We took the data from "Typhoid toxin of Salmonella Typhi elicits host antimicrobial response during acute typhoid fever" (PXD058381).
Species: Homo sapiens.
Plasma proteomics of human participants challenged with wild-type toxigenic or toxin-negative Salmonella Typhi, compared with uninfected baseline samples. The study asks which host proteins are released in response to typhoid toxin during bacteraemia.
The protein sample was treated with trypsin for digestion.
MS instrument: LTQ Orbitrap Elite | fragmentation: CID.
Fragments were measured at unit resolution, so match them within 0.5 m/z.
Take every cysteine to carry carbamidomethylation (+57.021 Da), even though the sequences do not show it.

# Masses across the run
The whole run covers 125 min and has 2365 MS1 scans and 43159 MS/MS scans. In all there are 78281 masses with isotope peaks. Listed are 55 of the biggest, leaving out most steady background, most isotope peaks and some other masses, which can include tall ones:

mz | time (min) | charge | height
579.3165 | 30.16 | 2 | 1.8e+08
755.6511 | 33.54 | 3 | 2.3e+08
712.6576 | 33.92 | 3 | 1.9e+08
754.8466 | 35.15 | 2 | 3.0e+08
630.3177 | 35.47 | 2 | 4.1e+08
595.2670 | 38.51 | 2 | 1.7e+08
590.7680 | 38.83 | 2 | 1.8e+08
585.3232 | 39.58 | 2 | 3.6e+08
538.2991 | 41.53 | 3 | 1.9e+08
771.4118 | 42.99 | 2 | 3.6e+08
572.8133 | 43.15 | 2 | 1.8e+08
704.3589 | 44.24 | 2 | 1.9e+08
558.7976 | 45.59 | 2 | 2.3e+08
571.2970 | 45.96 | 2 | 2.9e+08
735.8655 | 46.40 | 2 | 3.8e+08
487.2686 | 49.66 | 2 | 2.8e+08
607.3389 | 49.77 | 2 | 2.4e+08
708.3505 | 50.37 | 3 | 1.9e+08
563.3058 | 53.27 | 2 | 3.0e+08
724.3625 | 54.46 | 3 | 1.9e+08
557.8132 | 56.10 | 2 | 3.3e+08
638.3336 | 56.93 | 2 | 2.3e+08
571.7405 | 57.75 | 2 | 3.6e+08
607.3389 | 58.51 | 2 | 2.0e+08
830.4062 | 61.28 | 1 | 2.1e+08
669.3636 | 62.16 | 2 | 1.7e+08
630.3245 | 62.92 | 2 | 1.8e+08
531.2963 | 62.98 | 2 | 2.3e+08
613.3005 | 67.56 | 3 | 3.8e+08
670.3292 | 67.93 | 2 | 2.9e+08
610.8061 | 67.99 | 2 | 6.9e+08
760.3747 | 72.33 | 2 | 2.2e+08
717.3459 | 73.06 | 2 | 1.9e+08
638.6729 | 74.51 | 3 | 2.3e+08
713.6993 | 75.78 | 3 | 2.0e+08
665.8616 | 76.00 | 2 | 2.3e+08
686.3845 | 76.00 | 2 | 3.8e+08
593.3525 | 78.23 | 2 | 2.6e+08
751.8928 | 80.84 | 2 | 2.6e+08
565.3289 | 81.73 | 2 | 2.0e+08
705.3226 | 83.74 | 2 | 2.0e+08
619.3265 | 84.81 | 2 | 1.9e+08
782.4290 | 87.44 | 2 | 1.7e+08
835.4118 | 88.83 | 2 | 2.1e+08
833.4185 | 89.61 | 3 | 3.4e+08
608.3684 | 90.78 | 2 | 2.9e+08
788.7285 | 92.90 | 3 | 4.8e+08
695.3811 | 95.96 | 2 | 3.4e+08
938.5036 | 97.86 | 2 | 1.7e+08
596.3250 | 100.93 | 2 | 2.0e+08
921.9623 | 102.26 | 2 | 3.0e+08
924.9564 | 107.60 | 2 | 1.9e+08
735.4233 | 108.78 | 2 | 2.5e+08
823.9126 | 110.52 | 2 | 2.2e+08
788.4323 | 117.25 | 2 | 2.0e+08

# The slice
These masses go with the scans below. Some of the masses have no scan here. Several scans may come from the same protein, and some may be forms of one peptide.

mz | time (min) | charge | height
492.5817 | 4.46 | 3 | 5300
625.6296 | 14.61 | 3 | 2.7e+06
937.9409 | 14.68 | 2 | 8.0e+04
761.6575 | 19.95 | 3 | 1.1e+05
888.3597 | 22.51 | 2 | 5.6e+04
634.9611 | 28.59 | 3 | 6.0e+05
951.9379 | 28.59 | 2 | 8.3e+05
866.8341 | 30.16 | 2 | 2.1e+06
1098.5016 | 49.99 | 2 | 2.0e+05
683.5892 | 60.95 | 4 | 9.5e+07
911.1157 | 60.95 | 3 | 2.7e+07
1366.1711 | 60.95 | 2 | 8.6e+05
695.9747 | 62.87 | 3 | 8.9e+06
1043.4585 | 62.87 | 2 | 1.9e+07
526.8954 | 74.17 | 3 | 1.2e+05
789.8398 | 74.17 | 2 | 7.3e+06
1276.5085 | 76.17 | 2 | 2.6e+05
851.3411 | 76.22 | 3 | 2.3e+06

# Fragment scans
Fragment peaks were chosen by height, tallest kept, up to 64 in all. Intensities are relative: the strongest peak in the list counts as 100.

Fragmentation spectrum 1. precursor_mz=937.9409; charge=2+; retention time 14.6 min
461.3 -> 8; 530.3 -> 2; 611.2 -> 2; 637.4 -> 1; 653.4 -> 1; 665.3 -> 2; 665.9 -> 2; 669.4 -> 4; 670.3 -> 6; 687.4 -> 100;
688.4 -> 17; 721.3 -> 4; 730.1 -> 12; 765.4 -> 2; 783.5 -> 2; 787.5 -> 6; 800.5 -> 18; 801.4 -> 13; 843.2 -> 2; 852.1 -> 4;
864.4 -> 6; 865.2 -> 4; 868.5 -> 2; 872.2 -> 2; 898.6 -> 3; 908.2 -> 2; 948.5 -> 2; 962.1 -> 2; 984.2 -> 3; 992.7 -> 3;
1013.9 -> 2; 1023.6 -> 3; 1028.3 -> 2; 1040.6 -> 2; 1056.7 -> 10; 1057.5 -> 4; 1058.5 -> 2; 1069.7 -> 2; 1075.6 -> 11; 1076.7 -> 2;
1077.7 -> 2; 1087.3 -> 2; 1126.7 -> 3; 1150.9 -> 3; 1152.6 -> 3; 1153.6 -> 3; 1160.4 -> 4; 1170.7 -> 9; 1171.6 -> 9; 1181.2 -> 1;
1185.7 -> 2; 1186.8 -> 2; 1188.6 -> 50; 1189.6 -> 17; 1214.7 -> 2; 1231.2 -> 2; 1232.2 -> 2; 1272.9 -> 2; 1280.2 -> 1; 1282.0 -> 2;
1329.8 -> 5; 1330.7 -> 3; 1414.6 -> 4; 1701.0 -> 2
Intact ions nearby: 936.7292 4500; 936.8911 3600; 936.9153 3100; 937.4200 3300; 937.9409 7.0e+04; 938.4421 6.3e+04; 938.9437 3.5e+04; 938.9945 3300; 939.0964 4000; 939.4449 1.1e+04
Annotation:
ion	m/z
y4	461.3
y6	687.4
y7	800.5
y9	1056.7
y12	1329.8
y13(2+)	730.1
y14(2+)	787.5
y15(2+)	852.1
b10	1075.6
b11	1188.6
b13	1414.6
y6-H2O	669.4
y6-NH3	670.3
b11-H2O	1170.7
y6 isotope	688.4
b10 isotope	1076.7
b11 isotope	1189.6
y12 isotope	1330.7
Call: ATEDEGSEQKIPEATNR - 99%

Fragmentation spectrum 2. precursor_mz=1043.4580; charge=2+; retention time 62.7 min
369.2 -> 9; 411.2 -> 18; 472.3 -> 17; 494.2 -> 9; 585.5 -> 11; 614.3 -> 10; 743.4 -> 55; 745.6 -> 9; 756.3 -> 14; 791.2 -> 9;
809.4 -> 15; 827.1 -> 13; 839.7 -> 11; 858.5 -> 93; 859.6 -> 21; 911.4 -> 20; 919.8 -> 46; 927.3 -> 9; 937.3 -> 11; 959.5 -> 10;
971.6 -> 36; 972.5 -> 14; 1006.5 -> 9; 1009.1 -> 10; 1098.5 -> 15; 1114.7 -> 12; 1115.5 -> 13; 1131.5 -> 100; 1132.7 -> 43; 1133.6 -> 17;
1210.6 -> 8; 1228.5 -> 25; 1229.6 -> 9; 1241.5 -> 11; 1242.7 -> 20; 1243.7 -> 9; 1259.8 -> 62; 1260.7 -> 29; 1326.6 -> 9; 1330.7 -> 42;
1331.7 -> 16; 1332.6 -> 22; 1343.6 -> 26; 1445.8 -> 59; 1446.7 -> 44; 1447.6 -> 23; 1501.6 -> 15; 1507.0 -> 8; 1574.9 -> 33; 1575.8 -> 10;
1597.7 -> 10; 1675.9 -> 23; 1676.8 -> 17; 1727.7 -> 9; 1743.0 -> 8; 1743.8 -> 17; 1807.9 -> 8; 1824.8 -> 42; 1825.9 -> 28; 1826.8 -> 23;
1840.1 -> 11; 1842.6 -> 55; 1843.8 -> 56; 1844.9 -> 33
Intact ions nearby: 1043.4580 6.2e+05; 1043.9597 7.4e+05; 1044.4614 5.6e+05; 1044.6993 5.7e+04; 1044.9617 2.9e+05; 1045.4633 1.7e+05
Annotation:
ion	m/z
y4	472.3
y5	585.5
y7	743.4
y8	858.5
y9	971.6
y10	1131.5
y11	1259.8
y12	1330.7
y13	1445.8
y14	1574.9
y15	1675.9
y16(2+)	919.8
b3	411.2
b6	756.3
b7	827.1
b9	1115.5
b10	1228.5
b11	1343.6
b13	1501.6
b15	1743.8
b16	1842.6
y10-NH3	1114.7
y11-NH3	1242.7
b4-H2O	494.2
b7-H2O	809.4
b8-H2O	937.3
b9-NH3	1098.5
b10-H2O	1210.6
b11-NH3	1326.6
b14-NH3	1597.7
b16-H2O	1824.8
a8	927.3
y8 isotope	859.6
y9 isotope	972.5
y10 isotope	1132.7
b10 isotope	1229.6
y11-NH3 isotope	1243.7
y11 isotope	1260.7
y12 isotope	1331.7
y13 isotope	1446.7
y14 isotope	1575.8
y15 isotope	1676.8
b16-H2O isotope	1825.9
Call: CSYTEDAQCIDGTIEVPK - 99%

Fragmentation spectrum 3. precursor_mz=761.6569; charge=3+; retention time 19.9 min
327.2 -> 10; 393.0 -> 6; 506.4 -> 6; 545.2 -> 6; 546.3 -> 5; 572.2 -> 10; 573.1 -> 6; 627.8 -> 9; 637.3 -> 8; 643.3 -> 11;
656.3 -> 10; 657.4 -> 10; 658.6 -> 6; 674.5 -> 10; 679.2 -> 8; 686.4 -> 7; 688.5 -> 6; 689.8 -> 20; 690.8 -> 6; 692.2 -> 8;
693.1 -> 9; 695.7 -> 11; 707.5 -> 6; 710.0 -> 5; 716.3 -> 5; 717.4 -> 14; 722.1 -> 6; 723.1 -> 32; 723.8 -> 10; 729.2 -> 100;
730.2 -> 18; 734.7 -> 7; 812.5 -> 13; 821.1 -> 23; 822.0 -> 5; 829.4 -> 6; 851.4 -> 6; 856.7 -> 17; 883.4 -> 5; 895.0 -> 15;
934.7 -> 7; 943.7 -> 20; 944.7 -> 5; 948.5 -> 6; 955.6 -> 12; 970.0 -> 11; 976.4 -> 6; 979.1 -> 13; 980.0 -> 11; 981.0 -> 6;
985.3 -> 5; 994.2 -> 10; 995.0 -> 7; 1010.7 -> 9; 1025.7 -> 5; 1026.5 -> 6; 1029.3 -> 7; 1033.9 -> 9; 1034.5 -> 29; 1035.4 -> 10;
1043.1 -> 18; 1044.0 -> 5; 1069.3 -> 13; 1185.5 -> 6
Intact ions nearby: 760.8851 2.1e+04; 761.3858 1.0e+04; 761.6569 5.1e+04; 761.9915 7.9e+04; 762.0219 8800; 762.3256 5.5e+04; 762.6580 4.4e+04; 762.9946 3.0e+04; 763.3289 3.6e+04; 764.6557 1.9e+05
Annotation:
ion	m/z
y4	572.2
y5	643.3
y8	1029.3
y10(2+)	637.3
y14(2+)	895.0
y15(2+)	943.7
y16(2+)	979.1
y17(2+)	1043.1
y17(3+)	695.7
b3	327.2
b9	1010.7
b11(2+)	627.8
b12(2+)	692.2
b14(2+)	821.1
b15(2+)	856.7
b18(2+)	1069.3
y5-H3PO4	545.2
y12-H3PO4(2+)	717.4
y16-H2O(2+)	970.0
y17-H3PO4(2+)	994.2
y17-H2O(2+)	1033.9
b17-H3PO4(2+)	955.6
y18-H2O(3+) or y18-NH3(3+)	723.1
prec-H3PO4(3+)	729.2
Call: VVQAPKEEEEDEQEAS(+79.97)EEK - 95%

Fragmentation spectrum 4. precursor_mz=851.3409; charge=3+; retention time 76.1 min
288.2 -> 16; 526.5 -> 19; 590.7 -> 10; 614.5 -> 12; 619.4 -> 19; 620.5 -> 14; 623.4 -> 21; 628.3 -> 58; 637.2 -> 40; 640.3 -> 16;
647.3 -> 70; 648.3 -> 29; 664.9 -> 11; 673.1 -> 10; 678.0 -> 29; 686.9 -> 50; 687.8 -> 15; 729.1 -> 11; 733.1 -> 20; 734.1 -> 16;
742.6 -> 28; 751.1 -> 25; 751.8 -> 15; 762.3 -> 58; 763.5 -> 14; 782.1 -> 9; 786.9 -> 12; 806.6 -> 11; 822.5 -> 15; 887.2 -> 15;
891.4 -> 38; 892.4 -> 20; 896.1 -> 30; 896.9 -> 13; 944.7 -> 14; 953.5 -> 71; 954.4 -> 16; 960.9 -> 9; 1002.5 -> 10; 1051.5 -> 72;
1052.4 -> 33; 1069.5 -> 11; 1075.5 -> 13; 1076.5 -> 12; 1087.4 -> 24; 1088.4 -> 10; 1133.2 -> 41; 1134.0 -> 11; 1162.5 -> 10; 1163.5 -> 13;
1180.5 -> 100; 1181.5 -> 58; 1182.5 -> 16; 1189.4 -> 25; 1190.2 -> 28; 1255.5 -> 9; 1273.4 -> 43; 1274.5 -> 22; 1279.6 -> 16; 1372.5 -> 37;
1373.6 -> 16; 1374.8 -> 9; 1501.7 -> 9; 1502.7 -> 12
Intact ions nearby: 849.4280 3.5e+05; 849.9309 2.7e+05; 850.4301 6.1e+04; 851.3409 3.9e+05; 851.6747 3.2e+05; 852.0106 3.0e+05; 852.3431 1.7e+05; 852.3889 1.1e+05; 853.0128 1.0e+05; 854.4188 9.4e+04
Annotation:
ion	m/z
y2	288.2
y5	647.3
y6	762.3
y7	891.4
y8	1051.5
y8(2+)	526.5
y9	1180.5
y9(2+)	590.7
y10	1279.6
y10(2+)	640.3
b9	1087.4
b10	1273.4
b10(2+)	637.2
b11	1372.5
b11(2+)	686.9
b12	1501.7
b14(2+)	896.1
b15(2+)	953.5
b17(2+)	1075.5
b18(2+)	1133.2
b19(2+)	1189.4
y9-H2O	1162.5
y9-NH3	1163.5
b10-H2O	1255.5
b10-H2O(2+)	628.3
b13-H2O(2+)	822.5
y5 isotope	648.3
y6 isotope	763.5
y7 isotope	892.4
y8 isotope	1052.4
b9 isotope	1088.4
y9 isotope	1181.5
b10 isotope	1274.5
b11 isotope	1373.6
Call: NTCNHDEDTWVECEDPFDLR - 99%

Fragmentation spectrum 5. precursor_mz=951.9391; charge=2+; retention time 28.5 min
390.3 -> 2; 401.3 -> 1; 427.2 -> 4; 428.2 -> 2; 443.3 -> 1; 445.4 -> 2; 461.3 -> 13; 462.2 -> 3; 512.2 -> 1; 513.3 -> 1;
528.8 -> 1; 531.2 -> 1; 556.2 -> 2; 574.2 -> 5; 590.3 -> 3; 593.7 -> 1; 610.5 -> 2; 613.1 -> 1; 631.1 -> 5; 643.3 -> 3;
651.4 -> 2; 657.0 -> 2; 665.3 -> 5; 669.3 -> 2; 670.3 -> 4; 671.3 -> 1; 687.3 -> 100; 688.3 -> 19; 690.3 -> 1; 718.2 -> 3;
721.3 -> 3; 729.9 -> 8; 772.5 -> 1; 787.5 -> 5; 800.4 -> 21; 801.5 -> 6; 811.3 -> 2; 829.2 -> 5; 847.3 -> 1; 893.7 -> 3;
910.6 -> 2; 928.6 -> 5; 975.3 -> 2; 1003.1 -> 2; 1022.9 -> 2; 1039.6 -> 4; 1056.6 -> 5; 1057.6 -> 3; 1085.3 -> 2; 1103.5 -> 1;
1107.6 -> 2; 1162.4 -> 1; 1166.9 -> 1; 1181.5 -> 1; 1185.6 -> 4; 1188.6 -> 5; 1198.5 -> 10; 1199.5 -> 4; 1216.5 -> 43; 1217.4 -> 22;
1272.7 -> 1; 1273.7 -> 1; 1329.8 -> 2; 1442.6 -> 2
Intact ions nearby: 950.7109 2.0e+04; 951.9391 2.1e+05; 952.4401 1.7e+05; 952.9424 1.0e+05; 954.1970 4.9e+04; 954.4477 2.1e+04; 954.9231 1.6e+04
Compared with scan 1, the neutral mass is about 28.00 Da heavier. Shared peaks include scan 1's y4, y6, y7, y9, y13(2+) and y14(2+). Moved by the same mass: that scan's b11 to 1216.5, b13 to 1442.6.
Annotation:
ion	m/z
y4	461.3
y5	590.3
y6	687.3
y7	800.4
y8	928.6
y9	1056.6
y10	1185.6
y12(2+)	665.3
y13(2+)	729.9
y14(2+)	787.5
b5	574.2
b6	631.1
b7	718.2
b8	847.3
b11	1216.5
b13	1442.6
y6-NH3	670.3
y8-H2O	910.6
y9-NH3	1039.6
b4-H2O	427.2
b8-H2O	829.2
b11-H2O	1198.5
a11	1188.6
b4-H2O isotope	428.2
y4 isotope	462.2
y6-NH3 isotope	671.3
y6 isotope	688.3
y7 isotope	801.5
y9 isotope	1057.6
b11 isotope	1217.4
Call: (+27.99)-ATEDEGSEQKIPEATNR - 90%

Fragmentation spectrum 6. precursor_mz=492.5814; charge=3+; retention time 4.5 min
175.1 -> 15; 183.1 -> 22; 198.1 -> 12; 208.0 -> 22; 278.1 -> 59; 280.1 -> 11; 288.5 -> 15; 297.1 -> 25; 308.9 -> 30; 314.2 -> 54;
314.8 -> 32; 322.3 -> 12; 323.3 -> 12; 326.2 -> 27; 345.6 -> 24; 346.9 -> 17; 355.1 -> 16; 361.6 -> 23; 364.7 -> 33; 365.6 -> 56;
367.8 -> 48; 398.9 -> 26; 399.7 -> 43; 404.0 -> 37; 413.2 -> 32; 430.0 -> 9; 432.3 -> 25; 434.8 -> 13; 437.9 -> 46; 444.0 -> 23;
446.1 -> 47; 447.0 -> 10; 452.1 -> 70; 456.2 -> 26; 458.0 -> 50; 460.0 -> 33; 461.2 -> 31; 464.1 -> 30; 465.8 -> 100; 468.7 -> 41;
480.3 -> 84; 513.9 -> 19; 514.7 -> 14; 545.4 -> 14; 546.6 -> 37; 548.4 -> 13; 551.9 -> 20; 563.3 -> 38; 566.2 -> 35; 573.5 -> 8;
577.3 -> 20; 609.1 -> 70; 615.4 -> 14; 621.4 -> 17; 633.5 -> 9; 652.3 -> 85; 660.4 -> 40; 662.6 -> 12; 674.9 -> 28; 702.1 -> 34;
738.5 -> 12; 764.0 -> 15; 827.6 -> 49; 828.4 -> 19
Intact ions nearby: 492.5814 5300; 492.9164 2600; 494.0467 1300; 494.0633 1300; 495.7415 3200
Annotation: nothing assigned
Call: unidentified

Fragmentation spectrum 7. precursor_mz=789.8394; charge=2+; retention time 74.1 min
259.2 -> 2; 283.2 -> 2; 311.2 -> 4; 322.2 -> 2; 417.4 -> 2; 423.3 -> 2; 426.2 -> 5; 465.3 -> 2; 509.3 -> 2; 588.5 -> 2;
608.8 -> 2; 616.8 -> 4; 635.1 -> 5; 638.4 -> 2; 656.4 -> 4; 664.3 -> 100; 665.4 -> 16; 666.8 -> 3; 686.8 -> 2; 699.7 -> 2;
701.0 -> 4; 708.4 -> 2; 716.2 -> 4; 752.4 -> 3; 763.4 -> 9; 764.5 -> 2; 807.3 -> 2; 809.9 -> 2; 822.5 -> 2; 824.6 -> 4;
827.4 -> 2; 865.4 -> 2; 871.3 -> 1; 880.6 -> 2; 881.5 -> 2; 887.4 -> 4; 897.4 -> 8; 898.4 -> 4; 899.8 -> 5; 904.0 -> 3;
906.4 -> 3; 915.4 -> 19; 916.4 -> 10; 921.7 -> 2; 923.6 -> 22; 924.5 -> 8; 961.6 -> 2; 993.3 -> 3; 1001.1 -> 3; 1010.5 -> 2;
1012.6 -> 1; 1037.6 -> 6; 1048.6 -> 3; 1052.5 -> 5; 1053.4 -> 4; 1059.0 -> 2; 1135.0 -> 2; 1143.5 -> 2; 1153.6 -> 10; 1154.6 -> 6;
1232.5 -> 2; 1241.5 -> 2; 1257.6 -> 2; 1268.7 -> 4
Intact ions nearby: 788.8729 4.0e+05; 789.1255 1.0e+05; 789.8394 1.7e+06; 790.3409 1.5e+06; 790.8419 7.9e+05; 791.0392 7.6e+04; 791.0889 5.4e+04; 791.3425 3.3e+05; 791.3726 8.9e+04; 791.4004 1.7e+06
Annotation:
ion	m/z
y2	322.2
y5	664.3
y6	763.4
y7	923.6
y8	1052.5
y9	1153.6
b2	311.2
b3	426.2
b5	656.4
b7	915.4
b9	1143.5
b10	1257.6
y7-NH3	906.4
b5-H2O	638.4
b7-H2O	897.4
a2	283.2
a7	887.4
y5 isotope	665.4
y6 isotope	764.5
b7 isotope	916.4
y7 isotope	924.5
y8 isotope	1053.4
y9 isotope	1154.6
Call: YFDTECVPMNFR - 99%

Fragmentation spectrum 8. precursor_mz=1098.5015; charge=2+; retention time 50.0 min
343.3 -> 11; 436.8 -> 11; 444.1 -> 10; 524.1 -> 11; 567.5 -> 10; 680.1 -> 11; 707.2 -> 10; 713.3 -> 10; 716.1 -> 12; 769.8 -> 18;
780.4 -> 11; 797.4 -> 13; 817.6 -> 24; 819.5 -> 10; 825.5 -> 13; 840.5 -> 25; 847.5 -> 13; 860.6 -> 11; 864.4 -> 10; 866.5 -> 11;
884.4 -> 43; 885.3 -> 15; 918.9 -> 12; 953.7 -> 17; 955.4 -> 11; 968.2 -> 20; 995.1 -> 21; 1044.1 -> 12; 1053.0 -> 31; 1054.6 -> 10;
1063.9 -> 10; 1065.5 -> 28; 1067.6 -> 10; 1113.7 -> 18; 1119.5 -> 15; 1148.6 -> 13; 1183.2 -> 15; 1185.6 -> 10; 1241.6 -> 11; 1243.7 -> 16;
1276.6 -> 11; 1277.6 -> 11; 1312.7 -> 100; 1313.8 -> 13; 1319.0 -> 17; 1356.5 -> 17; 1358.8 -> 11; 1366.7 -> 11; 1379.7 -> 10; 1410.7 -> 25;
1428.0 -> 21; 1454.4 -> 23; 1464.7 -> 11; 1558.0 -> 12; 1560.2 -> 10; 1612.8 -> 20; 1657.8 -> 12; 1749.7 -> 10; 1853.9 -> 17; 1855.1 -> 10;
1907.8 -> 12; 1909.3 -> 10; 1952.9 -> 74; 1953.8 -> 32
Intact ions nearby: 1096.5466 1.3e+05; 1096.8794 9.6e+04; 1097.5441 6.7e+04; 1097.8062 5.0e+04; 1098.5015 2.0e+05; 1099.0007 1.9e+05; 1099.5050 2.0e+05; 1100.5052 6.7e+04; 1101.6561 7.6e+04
Relative to scan 2, the neutral mass is about 110.09 Da heavier. Shifted by that mass: that scan's b15 to 1853.9 (b16 here), b16 to 1952.9 (b17 here), y10 to 1241.6 (y11 here).
Annotation:
ion	m/z
y3	343.3
y5	567.5
y8	840.5
y9	953.7
y10	1113.7
y11	1241.6
y12	1312.7
y13	1428.0
y15	1657.8
y17	1907.8
b7	884.4
b8	955.4
b10	1243.7
b11	1356.5
b16	1853.9
b17	1952.9
y13-NH3	1410.7
b7-H2O	866.5
b9-H2O	1065.5
b14-NH3	1612.8
b7 isotope	885.3
y12 isotope	1313.8
b16 isotope	1855.1
b17 isotope	1953.8
Call: KCSYTEDAQCIDGTIE(-18.01)VPK - 55%; else KCSYTEDAQCIDGT(-18.01)IEVPK - 25%; else KCSYTEDAQCID(-18.01)GTIEVPK - 5%
Localization is not certain.

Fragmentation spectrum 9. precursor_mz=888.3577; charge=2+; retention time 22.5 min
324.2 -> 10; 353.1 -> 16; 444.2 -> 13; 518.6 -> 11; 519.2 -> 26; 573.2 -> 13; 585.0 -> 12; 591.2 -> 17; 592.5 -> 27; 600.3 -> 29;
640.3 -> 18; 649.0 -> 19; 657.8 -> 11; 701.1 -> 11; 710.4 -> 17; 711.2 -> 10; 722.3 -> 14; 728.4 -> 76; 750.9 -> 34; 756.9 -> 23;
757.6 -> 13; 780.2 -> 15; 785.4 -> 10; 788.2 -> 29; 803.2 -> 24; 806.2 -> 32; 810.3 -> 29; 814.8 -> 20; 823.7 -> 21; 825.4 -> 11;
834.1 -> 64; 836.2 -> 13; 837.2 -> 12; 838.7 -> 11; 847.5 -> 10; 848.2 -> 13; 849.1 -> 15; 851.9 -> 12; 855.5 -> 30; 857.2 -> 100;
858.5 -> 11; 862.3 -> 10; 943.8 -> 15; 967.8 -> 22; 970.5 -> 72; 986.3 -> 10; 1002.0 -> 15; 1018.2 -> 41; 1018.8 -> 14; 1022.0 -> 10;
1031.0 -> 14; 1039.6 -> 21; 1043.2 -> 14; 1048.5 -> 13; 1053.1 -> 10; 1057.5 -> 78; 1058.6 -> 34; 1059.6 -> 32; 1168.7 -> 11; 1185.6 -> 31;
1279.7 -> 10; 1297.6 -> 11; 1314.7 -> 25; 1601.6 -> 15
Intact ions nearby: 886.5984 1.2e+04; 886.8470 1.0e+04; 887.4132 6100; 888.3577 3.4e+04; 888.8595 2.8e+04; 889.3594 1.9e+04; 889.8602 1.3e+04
Annotation:
ion	m/z
y4	600.3
y5	728.4
y6	857.2
y7	970.5
y8	1057.5
y9	1185.6
y10	1314.7
y10(2+)	657.8
y11(2+)	722.3
y12(2+)	750.9
b5	591.2
b7	806.2
b9	1048.5
b13	1601.6
y5-H2O	710.4
y8-H2O	1039.6
y10-NH3	1297.6
b4-H2O	444.2
b5-H2O	573.2
b6-H2O	701.1
b7-H2O	788.2
y8 isotope	1058.6
Call: (+27.99)-CSGEEQSLEQCQHR - 75%; else CS(+27.99)GEEQSLEQCQHR - 10%
Localization is not certain.

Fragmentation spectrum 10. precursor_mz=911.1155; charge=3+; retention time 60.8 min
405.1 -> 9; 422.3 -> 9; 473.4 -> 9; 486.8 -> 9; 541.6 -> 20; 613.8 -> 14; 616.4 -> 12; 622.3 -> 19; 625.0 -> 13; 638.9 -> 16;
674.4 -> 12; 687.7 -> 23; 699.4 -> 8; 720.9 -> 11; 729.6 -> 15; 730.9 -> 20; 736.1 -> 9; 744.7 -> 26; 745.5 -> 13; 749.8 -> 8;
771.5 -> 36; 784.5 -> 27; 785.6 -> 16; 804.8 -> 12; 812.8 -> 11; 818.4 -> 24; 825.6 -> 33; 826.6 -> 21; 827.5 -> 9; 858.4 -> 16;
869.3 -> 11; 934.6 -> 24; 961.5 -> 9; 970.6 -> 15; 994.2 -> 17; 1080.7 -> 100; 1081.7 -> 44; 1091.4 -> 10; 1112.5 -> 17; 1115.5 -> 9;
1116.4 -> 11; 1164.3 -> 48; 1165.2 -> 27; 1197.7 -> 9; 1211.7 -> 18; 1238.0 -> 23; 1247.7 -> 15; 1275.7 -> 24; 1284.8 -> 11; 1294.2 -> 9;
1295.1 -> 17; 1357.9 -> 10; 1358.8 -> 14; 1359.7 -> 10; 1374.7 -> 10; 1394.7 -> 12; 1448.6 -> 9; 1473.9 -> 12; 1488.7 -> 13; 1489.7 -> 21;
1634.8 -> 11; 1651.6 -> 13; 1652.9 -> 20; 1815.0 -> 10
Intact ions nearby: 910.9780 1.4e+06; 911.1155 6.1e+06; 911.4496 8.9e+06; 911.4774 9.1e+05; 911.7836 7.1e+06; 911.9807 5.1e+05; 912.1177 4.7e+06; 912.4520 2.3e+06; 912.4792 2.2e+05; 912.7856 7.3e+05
Annotation:
ion	m/z
y3	473.4
y6	784.5
y9	1080.7
y11	1357.9
y17(2+)	994.2
y20(2+)	1164.3
y21(2+)	1238.0
y21(3+)	825.6
b3	405.1
b11	1275.7
b12	1374.7
b13	1488.7
b21(2+)	1211.7
b13-H2O(2+)	736.1
b12(2+) or y5	687.7
y6 isotope	785.6
y9 isotope	1081.7
Call: CPFPSRPDNGFVNYPAKPTLYYK - 99%

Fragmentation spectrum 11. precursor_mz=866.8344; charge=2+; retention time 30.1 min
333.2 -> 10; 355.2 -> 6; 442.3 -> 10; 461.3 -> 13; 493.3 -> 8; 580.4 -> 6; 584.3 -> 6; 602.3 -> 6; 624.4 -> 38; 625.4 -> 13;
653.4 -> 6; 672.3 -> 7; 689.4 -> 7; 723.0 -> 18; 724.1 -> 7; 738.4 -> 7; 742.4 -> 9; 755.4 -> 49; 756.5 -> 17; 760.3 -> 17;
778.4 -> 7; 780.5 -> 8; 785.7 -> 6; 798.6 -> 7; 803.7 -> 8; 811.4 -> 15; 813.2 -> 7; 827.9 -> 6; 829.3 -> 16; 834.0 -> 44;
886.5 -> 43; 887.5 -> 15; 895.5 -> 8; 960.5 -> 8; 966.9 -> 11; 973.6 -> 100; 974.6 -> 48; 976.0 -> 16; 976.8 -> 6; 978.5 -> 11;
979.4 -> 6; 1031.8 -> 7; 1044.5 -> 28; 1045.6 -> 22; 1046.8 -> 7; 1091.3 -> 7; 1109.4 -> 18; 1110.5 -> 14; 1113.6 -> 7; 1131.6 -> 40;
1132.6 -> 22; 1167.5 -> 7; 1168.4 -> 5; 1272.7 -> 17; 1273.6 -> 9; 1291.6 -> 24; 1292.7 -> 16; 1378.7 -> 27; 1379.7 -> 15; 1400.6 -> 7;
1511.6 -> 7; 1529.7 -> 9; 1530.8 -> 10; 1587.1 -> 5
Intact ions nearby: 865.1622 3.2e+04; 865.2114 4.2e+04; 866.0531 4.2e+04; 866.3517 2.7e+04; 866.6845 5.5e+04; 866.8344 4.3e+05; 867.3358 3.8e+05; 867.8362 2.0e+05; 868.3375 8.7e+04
Annotation:
ion	m/z
y3	333.2
y4	461.3
y5	624.4
y6	755.4
y7	886.5
y8	973.6
y9	1044.5
y10	1131.6
y11	1291.6
y12	1378.7
b4	355.2
b5	442.3
b6	602.3
b7	689.4
b8	760.3
b10	978.5
b11	1109.4
b12	1272.7
b13	1400.6
b14	1529.7
y6-NH3	738.4
y10-H2O	1113.6
b6-H2O	584.3
b7-NH3	672.3
b8-H2O	742.4
b9-H2O	829.3
b10-H2O	960.5
b14-H2O	1511.6
y5 isotope	625.4
y6 isotope	756.5
y7 isotope	887.5
y8 isotope	974.6
b10 isotope	979.4
y9 isotope	1045.6
b11 isotope	1110.5
y10 isotope	1132.6
y11 isotope	1292.7
y12 isotope	1379.7
b14 isotope	1530.8
Call: AD(-18.01)GESCSASMMYQEGK - 65%; else ADGE(-18.01)SCSASMMYQEGK - 25%
Localization is not certain.

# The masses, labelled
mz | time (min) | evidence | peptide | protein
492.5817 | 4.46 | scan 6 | unknown | -
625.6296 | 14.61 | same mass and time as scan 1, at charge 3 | ATEDEGSEQKIPEATNR | SERPINC1
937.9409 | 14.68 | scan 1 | ATEDEGSEQKIPEATNR | SERPINC1
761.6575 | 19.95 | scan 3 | VVQAPKEEEEDEQEAS(+79.97)EEK | SERPINA10
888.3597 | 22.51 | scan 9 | (+27.99)-CSGEEQSLEQCQHR (site uncertain) | CD5L
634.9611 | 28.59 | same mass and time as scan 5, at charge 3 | (+27.99)-ATEDEGSEQKIPEATNR | SERPINC1
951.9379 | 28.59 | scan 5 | (+27.99)-ATEDEGSEQKIPEATNR | SERPINC1
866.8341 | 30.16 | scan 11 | AD(-18.01)GESCSASMMYQEGK (site uncertain) | SERPINC1
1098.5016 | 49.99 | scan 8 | KCSYTEDAQCIDGTIE(-18.01)VPK (site uncertain) | APOH
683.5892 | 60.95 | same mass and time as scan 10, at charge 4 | CPFPSRPDNGFVNYPAKPTLYYK | APOH
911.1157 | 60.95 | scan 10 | CPFPSRPDNGFVNYPAKPTLYYK | APOH
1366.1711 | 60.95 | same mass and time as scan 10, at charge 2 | CPFPSRPDNGFVNYPAKPTLYYK | APOH
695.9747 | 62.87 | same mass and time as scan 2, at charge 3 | CSYTEDAQCIDGTIEVPK | APOH
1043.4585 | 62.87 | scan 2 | CSYTEDAQCIDGTIEVPK | APOH
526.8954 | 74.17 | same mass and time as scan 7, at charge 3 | YFDTECVPMNFR | SERPINA10
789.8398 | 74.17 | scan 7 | YFDTECVPMNFR | SERPINA10
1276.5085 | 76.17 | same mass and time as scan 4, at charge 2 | NTCNHDEDTWVECEDPFDLR | CD5L
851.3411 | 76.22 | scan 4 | NTCNHDEDTWVECEDPFDLR | CD5L

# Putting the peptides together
- Scans 1, 5 and 11: 2 peptides of Antithrombin-III (SERPINC1, P01008). These scans cover residues 62-78 and 274-289 of its 464 residues.
- Scans 2, 8 and 10: 3 peptides of Beta-2-glycoprotein 1 (APOH, P02749). These scans cover residues 205-227 and 306-324 of its 345 residues.
- Scans 3 and 7: 2 peptides of Protein Z-dependent protease inhibitor (SERPINA10, Q9UK55). These scans cover residues 41-59 and 185-196 of its 444 residues.
- Scans 4 and 9: 2 peptides of CD5 antigen-like (CD5L, O43866). These scans cover residues 226-245 and 315-328 of its 347 residues.